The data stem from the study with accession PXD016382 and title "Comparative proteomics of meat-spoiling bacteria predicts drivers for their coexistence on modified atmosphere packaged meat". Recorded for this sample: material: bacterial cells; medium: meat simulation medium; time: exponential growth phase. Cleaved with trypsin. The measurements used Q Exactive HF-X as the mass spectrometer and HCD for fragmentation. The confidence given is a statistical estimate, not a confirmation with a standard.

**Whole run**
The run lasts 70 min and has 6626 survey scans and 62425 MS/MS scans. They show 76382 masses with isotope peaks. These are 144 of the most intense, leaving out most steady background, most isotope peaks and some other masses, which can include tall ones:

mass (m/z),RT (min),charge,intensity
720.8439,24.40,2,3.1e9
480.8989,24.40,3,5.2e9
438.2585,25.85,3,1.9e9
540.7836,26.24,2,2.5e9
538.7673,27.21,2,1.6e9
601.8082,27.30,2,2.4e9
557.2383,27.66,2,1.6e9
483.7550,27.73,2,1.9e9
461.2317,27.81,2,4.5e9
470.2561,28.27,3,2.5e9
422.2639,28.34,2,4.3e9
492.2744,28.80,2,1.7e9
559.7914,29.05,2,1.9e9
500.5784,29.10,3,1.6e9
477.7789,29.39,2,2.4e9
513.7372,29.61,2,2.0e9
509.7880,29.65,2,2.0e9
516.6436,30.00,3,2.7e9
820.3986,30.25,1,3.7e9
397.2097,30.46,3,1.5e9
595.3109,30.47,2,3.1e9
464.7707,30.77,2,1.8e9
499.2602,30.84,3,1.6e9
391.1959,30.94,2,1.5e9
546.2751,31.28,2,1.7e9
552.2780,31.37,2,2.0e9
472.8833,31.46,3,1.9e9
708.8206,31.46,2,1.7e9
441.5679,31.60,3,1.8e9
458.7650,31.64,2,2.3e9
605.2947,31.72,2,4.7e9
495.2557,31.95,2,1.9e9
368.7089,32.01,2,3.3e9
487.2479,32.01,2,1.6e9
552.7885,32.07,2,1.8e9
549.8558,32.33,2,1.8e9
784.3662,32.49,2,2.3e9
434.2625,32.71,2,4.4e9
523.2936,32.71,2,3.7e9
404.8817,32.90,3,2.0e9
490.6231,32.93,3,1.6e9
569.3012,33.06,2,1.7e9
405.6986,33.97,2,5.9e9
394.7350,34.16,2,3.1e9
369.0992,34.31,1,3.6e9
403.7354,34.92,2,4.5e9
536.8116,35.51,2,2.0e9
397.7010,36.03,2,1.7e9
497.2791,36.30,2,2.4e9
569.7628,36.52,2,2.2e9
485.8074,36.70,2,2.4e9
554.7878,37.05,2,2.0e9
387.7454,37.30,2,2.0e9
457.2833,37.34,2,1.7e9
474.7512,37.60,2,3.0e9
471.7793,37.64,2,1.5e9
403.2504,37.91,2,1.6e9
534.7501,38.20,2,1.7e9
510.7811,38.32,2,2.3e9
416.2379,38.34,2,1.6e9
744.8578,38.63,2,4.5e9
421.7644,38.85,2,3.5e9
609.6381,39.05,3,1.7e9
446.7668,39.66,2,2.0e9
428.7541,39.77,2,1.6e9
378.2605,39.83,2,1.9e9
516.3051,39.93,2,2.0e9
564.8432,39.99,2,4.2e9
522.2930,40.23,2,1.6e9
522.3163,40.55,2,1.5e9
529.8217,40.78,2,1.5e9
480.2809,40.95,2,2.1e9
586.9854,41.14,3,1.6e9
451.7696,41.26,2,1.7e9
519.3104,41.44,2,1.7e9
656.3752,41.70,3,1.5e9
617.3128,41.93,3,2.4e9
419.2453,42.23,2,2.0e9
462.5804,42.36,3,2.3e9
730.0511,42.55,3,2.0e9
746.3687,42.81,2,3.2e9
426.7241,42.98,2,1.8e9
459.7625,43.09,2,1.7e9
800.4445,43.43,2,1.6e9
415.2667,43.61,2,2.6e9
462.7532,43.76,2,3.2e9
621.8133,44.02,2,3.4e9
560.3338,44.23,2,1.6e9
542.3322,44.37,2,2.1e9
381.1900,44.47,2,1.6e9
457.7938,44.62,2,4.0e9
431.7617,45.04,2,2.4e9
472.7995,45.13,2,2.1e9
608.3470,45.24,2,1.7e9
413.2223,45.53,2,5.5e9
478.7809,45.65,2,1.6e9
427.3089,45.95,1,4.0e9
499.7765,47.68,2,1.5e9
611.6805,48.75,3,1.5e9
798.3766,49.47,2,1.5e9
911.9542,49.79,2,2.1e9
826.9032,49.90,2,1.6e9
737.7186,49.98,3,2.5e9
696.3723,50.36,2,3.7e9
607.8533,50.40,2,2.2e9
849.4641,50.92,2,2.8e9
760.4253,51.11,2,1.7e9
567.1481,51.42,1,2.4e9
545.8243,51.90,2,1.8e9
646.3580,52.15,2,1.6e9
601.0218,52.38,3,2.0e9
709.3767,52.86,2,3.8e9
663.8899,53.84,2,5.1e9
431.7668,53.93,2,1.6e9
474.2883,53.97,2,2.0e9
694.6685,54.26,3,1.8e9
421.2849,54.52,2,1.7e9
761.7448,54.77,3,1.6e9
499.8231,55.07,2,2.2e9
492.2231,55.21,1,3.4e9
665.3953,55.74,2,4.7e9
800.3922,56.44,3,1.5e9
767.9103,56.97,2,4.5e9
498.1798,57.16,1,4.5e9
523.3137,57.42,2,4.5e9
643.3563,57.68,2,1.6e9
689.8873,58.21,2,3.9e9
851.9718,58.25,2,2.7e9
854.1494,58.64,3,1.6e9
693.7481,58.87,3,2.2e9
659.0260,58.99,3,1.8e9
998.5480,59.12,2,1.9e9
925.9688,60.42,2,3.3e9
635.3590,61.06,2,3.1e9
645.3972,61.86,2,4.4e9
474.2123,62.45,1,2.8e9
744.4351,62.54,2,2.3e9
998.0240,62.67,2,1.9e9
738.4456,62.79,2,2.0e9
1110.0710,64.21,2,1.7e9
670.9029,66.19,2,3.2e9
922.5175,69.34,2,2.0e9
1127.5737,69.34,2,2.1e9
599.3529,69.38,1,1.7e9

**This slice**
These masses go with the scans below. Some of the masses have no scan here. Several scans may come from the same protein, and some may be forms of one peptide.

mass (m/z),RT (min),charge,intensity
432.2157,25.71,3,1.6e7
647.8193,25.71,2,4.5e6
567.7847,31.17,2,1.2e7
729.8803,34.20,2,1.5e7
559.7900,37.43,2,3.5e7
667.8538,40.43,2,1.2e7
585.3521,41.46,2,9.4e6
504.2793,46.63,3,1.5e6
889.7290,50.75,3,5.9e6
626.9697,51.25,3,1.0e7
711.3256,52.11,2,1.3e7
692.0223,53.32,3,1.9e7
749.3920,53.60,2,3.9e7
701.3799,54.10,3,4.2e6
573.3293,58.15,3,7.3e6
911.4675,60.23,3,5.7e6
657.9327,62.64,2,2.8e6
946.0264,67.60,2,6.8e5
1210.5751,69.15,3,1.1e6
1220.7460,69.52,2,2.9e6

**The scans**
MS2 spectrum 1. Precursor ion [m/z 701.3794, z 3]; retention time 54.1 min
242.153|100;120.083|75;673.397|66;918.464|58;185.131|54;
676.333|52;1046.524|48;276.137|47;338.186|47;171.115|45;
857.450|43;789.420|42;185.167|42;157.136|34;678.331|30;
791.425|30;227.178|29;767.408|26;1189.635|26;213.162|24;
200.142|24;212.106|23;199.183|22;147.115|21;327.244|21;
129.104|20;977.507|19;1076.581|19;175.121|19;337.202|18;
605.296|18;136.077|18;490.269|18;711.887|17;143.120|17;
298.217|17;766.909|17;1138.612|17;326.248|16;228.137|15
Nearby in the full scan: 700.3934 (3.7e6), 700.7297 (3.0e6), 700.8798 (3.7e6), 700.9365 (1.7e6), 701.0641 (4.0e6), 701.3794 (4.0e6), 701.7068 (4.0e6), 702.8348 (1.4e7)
Fragment matches:
- 175.121: y1 +R
- 338.186: y2 +Y
- 678.331: y5 +PQD
- 791.425: y6 +L
- 1138.612: y9 +PHI
- 711.887: y12++ +LGN
- 857.450: y14++ +YQ
- 276.137: b3 +AGF
- 766.909: y13-H2O++
- 767.408: y13-NH3++
- 120.083: immonium F
- 136.077: immonium Y
Putative peptide: AGFIYQLGNPHILPQDYR
Probability: 90%
Probably mixed in: VAALQEIADTVDR, charge 2, m/z 700.88; its peaks: b2 171.115, b3 242.153, y4 490.269, y5 605.296, y6 676.333, y7 789.420, y8 918.464, y9 1046.524

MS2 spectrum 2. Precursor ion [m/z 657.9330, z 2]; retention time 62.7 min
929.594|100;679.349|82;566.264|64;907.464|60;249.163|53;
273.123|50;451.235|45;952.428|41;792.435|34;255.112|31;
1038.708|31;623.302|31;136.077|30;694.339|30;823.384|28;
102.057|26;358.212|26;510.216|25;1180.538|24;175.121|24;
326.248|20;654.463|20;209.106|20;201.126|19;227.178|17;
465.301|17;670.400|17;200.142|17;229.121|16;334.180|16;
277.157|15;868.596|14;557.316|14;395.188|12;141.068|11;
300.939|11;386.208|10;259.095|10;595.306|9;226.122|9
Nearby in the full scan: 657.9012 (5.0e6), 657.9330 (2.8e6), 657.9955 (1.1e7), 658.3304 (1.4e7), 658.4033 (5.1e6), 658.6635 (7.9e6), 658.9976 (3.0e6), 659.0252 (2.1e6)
Fragment matches:
- 654.463: y6
- 868.596: y8 +TI
- 1038.708: y10 +GL
- 277.157: b2 +YI
- 334.180: b3 +G
- 249.163: a2
- 136.077: immonium Y
Putative peptide: YIGLTIPVVLVK
Probability: 90%

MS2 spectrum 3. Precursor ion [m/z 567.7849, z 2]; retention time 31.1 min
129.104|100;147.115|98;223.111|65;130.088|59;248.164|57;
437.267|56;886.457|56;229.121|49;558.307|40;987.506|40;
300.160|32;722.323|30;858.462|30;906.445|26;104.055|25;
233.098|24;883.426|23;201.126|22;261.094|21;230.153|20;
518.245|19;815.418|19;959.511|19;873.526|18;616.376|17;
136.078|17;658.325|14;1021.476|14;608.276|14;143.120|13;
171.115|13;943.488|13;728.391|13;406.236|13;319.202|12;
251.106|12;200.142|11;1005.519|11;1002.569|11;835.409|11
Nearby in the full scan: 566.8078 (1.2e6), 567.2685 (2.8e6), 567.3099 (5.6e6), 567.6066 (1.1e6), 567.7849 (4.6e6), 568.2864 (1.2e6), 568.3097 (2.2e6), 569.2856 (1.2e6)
Fragment matches:
- 147.115: y1 +K
- 608.276: y5
- 722.323: y6 +N
- 835.409: y7 +L
- 906.445: y8 +A
- 1021.476: y9 +D
- 229.121: b2 +ID
- 300.160: b3 +A
- 129.104: y1-H2O
- 130.088: y1-NH3
- 658.325: y6-CH4SO
- 201.126: a2
- 104.055: immonium M
Putative peptide: IDALNANM(+15.99)EK
Probability: 99%

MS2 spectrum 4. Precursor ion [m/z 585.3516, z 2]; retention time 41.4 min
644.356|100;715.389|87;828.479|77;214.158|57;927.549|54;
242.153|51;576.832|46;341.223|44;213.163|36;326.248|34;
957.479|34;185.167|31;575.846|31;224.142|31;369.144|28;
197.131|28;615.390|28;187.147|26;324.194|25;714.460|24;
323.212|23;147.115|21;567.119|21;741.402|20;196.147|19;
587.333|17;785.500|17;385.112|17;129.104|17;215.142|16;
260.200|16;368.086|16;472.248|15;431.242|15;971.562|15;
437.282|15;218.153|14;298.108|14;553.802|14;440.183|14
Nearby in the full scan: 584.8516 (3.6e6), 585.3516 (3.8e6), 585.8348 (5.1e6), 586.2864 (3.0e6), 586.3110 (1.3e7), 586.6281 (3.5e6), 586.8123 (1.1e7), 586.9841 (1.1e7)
Fragment matches:
- 431.242: y4
- 587.333: y6 +GV
- 644.356: y7 +G
- 715.389: y8 +A
- 828.479: y9 +L
- 927.549: y10 +V
- 242.153: b2 +QL
- 341.223: b3 +V
- 224.142: b2-H2O
- 323.212: b3-H2O
- 324.194: b3-NH3
- 437.282: b4-NH3
- 214.158: a2
- 575.846: precursor-H2O++
- 185.167: internal LV-CO
- 213.163: internal LV
- 326.248: internal LVL
Putative peptide: QLVLAGGVAANR as its M+1 isotope
Probability: 99%

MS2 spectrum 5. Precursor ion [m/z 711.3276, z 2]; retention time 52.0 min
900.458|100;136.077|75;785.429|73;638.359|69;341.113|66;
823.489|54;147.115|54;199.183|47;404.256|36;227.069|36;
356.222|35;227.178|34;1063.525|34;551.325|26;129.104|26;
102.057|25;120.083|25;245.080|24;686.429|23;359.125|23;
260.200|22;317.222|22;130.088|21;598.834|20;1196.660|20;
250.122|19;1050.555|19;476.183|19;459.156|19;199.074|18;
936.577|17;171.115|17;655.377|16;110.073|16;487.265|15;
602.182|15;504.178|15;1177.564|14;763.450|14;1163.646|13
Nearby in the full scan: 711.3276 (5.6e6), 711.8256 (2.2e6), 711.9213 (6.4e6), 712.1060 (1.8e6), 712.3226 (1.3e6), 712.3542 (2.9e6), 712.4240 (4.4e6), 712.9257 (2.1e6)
Fragment matches:
- 147.115: y1 +K
- 260.200: y2 +L
- 317.222: y3 +G
- 404.256: y4 +S
- 551.325: y5 +F
- 638.359: y6 +S
- 785.429: y7 +F
- 900.458: y8 +D
- 1063.525: y9 +Y
- 1177.564: y10 +N
- 245.080: b2 +ED
- 359.125: b3 +N
- 129.104: y1-H2O
- 130.088: y1-NH3
- 227.069: b2-H2O
- 341.113: b3-H2O
- 504.178: b4-H2O
- 102.057: a1
- 171.115: internal GL
- 120.083: immonium F
- 136.077: immonium Y
Putative peptide: EDNYDFSFSGLK
Probability: 99%
Probably mixed in: LLEMIHAQNLLK, charge 2, m/z 711.92; its peaks: b2 227.178, b3 356.222, b4 487.265, y6 686.429, y7 823.489, y8 936.577, b9 1050.555, b10 1163.646, y10 1196.660

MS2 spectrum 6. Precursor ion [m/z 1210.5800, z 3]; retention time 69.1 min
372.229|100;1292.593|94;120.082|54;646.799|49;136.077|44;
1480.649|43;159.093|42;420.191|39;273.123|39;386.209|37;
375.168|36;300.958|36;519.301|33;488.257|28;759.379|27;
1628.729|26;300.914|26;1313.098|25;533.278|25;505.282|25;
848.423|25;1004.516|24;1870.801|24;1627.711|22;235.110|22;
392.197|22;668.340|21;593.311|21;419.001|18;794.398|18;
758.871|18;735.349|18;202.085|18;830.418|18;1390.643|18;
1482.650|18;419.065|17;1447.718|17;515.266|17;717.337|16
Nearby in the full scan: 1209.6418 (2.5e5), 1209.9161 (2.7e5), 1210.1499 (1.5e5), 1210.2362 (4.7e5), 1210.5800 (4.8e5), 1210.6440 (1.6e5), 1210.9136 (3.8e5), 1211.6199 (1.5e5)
Fragment matches: no assignments
Putative peptide: none found

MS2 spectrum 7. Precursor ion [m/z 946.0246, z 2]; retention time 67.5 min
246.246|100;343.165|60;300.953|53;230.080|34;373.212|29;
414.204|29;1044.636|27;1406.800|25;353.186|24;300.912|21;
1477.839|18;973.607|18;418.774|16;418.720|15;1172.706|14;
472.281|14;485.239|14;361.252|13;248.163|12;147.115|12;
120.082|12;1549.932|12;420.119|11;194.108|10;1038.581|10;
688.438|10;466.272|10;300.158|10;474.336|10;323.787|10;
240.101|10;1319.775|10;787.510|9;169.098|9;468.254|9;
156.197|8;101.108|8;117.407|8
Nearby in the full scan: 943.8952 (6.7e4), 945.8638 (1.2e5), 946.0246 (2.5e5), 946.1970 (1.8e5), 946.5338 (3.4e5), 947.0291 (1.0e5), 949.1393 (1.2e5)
Fragment matches:
- 147.115: y1 +K
- 248.163: y2 +T
- 361.252: y3 +L
- 474.336: y4 +L
- 688.438: y6 +DV
- 787.510: y7 +V
- 973.607: y9 +SV
- 1044.636: y10 +A
- 1172.706: y11 +Q
- 1319.775: y12 +F
- 1406.800: y13 +S
- 1477.839: y14 +A
- 230.080: b2 +ND
- 343.165: b3 +L
- 414.204: b4 +A
- 485.239: b5 +A
- 300.158: internal DLA
- 101.108: immonium K
- 120.082: immonium F
Putative peptide: NDLAASFQASVVDVLLTK
Probability: 99%

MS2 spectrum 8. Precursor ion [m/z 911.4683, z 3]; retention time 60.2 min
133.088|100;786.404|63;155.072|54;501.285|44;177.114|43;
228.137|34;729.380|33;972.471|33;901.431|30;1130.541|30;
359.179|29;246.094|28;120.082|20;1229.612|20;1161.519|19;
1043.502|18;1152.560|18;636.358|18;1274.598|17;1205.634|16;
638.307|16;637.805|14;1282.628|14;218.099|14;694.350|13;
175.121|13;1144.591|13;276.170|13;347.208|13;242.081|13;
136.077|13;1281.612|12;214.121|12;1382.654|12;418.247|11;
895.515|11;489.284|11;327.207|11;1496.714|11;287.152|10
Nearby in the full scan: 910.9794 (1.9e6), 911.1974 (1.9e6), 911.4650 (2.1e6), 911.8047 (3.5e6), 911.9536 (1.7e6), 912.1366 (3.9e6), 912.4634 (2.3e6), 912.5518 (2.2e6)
Fragment matches: no assignments
Putative peptide: unassigned

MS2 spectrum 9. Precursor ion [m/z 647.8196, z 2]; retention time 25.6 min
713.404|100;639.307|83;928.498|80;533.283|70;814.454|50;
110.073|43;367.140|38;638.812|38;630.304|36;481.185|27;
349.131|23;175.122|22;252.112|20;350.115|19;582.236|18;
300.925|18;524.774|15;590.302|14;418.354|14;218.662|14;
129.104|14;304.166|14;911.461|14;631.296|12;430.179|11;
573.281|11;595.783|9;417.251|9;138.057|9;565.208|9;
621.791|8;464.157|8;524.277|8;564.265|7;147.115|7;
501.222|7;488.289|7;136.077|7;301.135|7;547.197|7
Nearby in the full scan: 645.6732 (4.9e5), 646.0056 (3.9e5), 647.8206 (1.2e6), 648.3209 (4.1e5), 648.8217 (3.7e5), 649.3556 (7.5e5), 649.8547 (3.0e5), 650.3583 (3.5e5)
Fragment matches:
- 175.122: y1 +R
- 304.166: y2 +E
- 417.251: y3 +I
- 488.289: y4 +A
- 713.404: y6 +PQ
- 814.454: y7 +T
- 928.498: y8 +N
- 533.283: y9++ +H
- 590.302: y10++ +N
- 367.140: b3 +DNH
- 481.185: b4 +N
- 582.236: b5 +T
- 524.277: y9-H2O++
- 524.774: y9-NH3++
- 349.131: b3-H2O
- 350.115: b3-NH3
- 464.157: b4-NH3
- 565.208: b5-NH3
- 638.812: precursor-H2O++
- 639.307: precursor-NH3++
- 252.112: internal NH
- 110.073: immonium H
Putative peptide: DNHNTPQAIER
Probability: 99%

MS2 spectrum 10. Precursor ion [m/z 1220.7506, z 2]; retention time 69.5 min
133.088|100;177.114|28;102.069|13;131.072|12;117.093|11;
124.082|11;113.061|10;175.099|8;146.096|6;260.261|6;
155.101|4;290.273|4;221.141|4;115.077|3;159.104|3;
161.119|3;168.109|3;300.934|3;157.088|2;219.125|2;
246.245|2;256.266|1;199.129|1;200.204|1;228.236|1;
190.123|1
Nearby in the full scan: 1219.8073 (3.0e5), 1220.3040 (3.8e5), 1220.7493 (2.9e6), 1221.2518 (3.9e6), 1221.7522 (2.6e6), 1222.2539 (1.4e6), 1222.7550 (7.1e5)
Fragment matches: no assignments
Putative peptide: not identified

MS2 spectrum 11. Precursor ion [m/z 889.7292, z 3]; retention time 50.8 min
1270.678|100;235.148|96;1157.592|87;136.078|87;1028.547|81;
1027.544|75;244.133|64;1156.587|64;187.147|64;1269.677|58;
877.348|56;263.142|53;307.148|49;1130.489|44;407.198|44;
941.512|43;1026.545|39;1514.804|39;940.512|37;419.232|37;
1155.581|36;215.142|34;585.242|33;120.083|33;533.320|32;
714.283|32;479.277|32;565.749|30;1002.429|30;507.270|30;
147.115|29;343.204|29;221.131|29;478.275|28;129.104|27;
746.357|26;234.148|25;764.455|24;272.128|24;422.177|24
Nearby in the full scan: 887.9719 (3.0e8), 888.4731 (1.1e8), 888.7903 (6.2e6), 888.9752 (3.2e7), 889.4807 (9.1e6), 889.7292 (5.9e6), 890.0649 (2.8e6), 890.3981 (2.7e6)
Fragment matches:
- 147.115: y1 +K
- 307.148: y2 +C(+57.02)
- 422.177: y3 +D
- 585.242: y4 +Y
- 714.283: y5 +E
- 877.348: y6 +Y
- 215.142: b2 +TI
- 1002.429: b9
- 1130.489: b10 +Q
- 565.749: b10++
- 129.104: y1-H2O
- 187.147: a2
- 120.083: immonium F
- 136.078: immonium Y
Putative peptide: TIYDHDAGEQVADFNLYEYDC(+57.02)K as its M+1 isotope
Probability: 85%
Also possible: anything else, 15%

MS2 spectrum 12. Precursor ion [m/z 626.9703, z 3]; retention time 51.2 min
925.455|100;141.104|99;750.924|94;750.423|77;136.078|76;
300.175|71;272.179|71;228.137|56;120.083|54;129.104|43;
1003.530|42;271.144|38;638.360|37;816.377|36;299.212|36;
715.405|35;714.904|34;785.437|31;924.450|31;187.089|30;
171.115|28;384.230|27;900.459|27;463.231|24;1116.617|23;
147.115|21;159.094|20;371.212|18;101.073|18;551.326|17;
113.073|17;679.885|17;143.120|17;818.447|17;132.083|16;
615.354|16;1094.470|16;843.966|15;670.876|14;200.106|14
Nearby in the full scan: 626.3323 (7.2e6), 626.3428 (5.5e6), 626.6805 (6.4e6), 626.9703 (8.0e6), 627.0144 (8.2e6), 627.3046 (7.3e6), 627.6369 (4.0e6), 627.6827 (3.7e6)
Relative to scan 5, this peptide measures about 457.25 Da heavier. The peaks in common include that scan's y1, y5, y6, y7 and y8. Moved by the same mass: scan 5's b3 to 816.377 (b7 here).
Fragment matches:
- 147.115: y1 +K
- 551.326: y5
- 638.360: y6 +S
- 785.437: y7 +F
- 900.459: y8 +D
- 816.377: b7
- 1094.470: b9 +YD
- 129.104: y1-H2O
- 299.212: y3-H2O
- 120.083: immonium F
- 136.078: immonium Y
Putative peptide: GMIREDNYDFSFSGLK
Probability: 90%

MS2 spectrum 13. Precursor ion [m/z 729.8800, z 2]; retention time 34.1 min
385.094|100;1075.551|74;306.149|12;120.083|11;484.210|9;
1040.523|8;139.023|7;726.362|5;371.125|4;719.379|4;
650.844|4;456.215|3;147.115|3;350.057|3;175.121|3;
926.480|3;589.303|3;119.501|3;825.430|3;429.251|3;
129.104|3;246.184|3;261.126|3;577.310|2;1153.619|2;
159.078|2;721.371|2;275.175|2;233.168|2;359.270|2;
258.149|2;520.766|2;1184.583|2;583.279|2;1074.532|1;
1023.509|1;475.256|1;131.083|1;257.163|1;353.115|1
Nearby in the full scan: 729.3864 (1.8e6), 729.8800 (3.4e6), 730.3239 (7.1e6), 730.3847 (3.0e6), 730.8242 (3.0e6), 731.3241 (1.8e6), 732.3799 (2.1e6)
Fragment matches:
- 147.115: y1 +K
- 275.175: y2 +Q
- 475.256: y4 +AE
- 589.303: y5 +N
- 726.362: y6 +H
- 825.430: y7 +V
- 926.480: y8 +T
- 1040.523: y9 +N
- 520.766: y9++
- 1153.619: y10 +I
- 577.310: y10++
- 650.844: y11++ +F
- 159.078: b2 +SA
- 306.149: b3 +F
- 1184.583: b11
- 129.104: y1-H2O
- 257.163: y2-H2O
- 258.149: y2-NH3
- 131.083: a2
- 721.371: precursor-NH3++
- 120.083: immonium F
Putative peptide: SAFINTVHNAEQK
Probability: 99%

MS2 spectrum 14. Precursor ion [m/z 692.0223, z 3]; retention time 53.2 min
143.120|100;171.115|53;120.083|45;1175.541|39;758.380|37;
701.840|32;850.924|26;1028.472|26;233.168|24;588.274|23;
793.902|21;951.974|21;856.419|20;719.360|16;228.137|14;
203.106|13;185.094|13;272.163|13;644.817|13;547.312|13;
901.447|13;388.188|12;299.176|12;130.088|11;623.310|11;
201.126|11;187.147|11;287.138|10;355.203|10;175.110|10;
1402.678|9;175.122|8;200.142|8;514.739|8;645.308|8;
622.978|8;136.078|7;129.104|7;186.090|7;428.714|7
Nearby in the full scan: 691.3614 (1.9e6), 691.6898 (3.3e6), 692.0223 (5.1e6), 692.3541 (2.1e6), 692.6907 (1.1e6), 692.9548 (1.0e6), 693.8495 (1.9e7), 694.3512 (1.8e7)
Fragment matches: no assignments
Putative peptide: unknown

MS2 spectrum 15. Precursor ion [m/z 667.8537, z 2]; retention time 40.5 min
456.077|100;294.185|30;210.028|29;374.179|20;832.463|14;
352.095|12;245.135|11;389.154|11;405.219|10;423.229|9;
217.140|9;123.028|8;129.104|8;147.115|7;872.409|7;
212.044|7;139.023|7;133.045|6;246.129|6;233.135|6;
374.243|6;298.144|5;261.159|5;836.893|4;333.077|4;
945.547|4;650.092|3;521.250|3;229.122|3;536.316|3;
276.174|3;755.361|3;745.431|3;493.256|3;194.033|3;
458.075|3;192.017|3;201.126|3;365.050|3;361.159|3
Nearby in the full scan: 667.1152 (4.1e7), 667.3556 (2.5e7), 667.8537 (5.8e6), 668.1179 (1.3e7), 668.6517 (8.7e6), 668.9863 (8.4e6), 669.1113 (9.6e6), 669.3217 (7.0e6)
Fragment matches:
- 147.115: y1 +K
- 261.159: y2 +N
- 374.243: y3 +L
- 745.431: y7
- 832.463: y8 +S
- 945.547: y9 +I
- 229.122: b2 +LD
- 389.154: b3 +C(+57.02)
- 129.104: y1-H2O
- 201.126: a2
- 361.159: a3
- 133.045: immonium C(cam)
Putative peptide: LDC(+57.02)ISSNAVLNK as its M+1 isotope
Probability: 90%

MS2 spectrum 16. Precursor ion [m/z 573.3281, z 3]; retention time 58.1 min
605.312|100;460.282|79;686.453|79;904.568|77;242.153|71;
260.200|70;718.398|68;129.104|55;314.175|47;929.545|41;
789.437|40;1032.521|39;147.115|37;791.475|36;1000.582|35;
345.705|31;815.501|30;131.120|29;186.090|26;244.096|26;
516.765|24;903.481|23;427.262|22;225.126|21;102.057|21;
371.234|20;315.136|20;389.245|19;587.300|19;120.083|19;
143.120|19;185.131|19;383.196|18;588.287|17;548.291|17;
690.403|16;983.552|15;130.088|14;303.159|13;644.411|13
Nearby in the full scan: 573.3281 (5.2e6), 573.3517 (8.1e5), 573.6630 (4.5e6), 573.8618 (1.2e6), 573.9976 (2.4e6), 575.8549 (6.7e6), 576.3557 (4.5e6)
Fragment matches:
- 147.115: y1 +K
- 260.200: y2 +I
- 389.245: y3 +E
- 460.282: y4 +A
- 686.453: y6 +IL
- 815.501: y7 +E
- 929.545: y8 +N
- 1000.582: y9 +A
- 548.291: b5
- 605.312: b6 +G
- 303.159: b6++
- 718.398: b7 +I
- 789.437: b8 +A
- 903.481: b9 +N
- 1032.521: b10 +E
- 516.765: b10++
- 129.104: y1-H2O
- 130.088: y1-NH3
- 371.234: y3-H2O
- 983.552: y9-NH3
- 587.300: b6-H2O
- 588.287: b6-NH3
- 690.403: a7
- 185.131: internal IA
- 186.090: internal GQ
- 242.153: internal GIA
- 244.096: internal NE
- 314.175: internal LAE
- 315.136: internal ANE
- 427.262: internal EILA
- 102.057: immonium E
- 120.083: immonium F
Putative peptide: KFSGQGIANEILAEIK
Probability: 99%

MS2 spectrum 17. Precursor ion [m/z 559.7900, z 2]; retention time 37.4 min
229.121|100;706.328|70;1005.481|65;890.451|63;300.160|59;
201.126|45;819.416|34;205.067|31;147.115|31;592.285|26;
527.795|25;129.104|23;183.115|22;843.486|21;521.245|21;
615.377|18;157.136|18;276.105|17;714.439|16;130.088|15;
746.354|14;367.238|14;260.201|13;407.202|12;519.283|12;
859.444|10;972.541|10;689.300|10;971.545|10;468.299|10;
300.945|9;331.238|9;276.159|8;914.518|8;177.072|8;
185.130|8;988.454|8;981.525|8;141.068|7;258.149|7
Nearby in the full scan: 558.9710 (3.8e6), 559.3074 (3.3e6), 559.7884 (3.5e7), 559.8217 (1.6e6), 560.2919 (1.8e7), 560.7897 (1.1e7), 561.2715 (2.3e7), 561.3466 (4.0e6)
Relative to scan 3, this peptide measures about 15.99 Da lighter. Shared peaks include that scan's b2, b3 and y1. Moved by the same mass: that scan's y5 to 592.285, y6 to 706.328, y7 to 819.416, y8 to 890.451, y9 to 1005.481.
Fragment matches:
- 147.115: y1 +K
- 276.159: y2 +E
- 407.202: y3 +M
- 521.245: y4 +N
- 592.285: y5 +A
- 706.328: y6 +N
- 819.416: y7 +L
- 890.451: y8 +A
- 1005.481: y9 +D
- 229.121: b2 +ID
- 300.160: b3 +A
- 129.104: y1-H2O
- 130.088: y1-NH3
- 258.149: y2-H2O
- 689.300: y6-NH3
- 988.454: y9-NH3
- 201.126: a2
- 157.136: internal AL-CO
- 185.130: internal AL
Putative peptide: IDALNANMEK
Probability: 90%
Probably mixed in: M(+15.99)GAEVFHALK, charge 2, m/z 559.79; its peaks: b2 205.067, y2 260.201, b3 276.105, y3 331.238, y4 468.299, y6 714.439, y7 843.486, y8 914.518, y9 971.545

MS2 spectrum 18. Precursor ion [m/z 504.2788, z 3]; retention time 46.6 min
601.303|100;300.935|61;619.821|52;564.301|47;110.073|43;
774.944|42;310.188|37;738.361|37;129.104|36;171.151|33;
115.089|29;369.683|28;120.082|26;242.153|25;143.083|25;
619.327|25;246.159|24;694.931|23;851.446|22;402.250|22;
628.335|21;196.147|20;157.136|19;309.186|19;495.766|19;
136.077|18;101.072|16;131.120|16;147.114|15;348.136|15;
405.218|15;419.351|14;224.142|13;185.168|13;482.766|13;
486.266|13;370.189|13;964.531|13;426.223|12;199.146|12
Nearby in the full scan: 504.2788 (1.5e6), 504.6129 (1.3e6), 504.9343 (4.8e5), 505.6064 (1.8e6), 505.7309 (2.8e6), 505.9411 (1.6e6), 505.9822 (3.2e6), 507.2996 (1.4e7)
Fragment matches:
- 246.159: y2 +AR
- 601.303: y5 +PEE
- 738.361: y6 +H
- 369.683: y6++
- 851.446: y7 +L
- 426.223: y7++
- 964.531: y8 +L
- 482.766: y8++
- 564.301: y9++ +Y
- 628.335: y10++ +Q
- 143.083: b2 +AA
- 619.327: y10-H2O++
- 619.821: y10-NH3++
- 115.089: a2
- 242.153: internal IQ
- 405.218: internal IQY
- 101.072: immonium Q
- 110.073: immonium H
- 136.077: immonium Y
Putative peptide: AAIQYLLHPEEAR
Probability: 99%

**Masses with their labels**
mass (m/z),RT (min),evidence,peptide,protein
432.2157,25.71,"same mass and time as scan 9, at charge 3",DNHNTPQAIER,GNAT family N-acetyltransferase (A0AAW9JWF8)
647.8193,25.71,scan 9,DNHNTPQAIER,GNAT family N-acetyltransferase (A0AAW9JWF8)
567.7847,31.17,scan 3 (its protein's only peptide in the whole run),IDALNANM(+15.99)EK,Tetratricopeptide repeat protein (A0AAW9K4B7) (rests on one peptide)
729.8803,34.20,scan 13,SAFINTVHNAEQK,tsaD
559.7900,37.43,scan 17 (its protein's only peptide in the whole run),IDALNANMEK,Tetratricopeptide repeat protein (A0AAW9K4B7) (rests on one peptide)
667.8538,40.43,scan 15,LDC(+57.02)ISSNAVLNK as its M+1 isotope,GNAT family N-acetyltransferase (A0AAW9JWF8)
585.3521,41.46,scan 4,QLVLAGGVAANR as its M+1 isotope,tsaD
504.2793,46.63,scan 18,AAIQYLLHPEEAR,Metallophosphoesterase (A0AAW9K115)
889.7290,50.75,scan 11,TIYDHDAGEQVADFNLYEYDC(+57.02)K as its M+1 isotope,GNAT family N-acetyltransferase (A0AAW9JWF8)
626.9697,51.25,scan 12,GMIREDNYDFSFSGLK,tsaD
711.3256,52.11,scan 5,EDNYDFSFSGLK,tsaD
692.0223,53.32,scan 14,unlabelled,-
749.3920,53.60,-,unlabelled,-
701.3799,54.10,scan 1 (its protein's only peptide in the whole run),AGFIYQLGNPHILPQDYR,tmcAL (rests on one peptide)
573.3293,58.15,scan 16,KFSGQGIANEILAEIK,GNAT family N-acetyltransferase (A0AAW9JWF8)
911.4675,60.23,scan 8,unlabelled,-
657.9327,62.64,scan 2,YIGLTIPVVLVK,Metallophosphoesterase (A0AAW9K115)
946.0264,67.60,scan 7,NDLAASFQASVVDVLLTK,tsaD
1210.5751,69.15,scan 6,unlabelled,-
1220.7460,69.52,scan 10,unlabelled,-

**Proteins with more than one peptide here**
- Scans 2 and 18: 2 peptides of Metallophosphoesterase (RAK27_12280, A0AAW9K115). These scans cover residues 88-100 and 436-447 of its 568 residues.
- Scans 4, 5, 7, 12 and 13: 5 peptides of tRNA N6-adenosine threonylcarbamoyltransferase (tsaD, A0AAW9JZ92). These scans cover residues 201-229, 236-253 and 265-276 of its 339 residues.
- Scans 9, 11, 15 and 16: 4 peptides of GNAT family N-acetyltransferase (RAK27_00005, A0AAW9JWF8). These scans cover residues 45-55, 104-119, 132-143 and 155-176 of its 176 residues.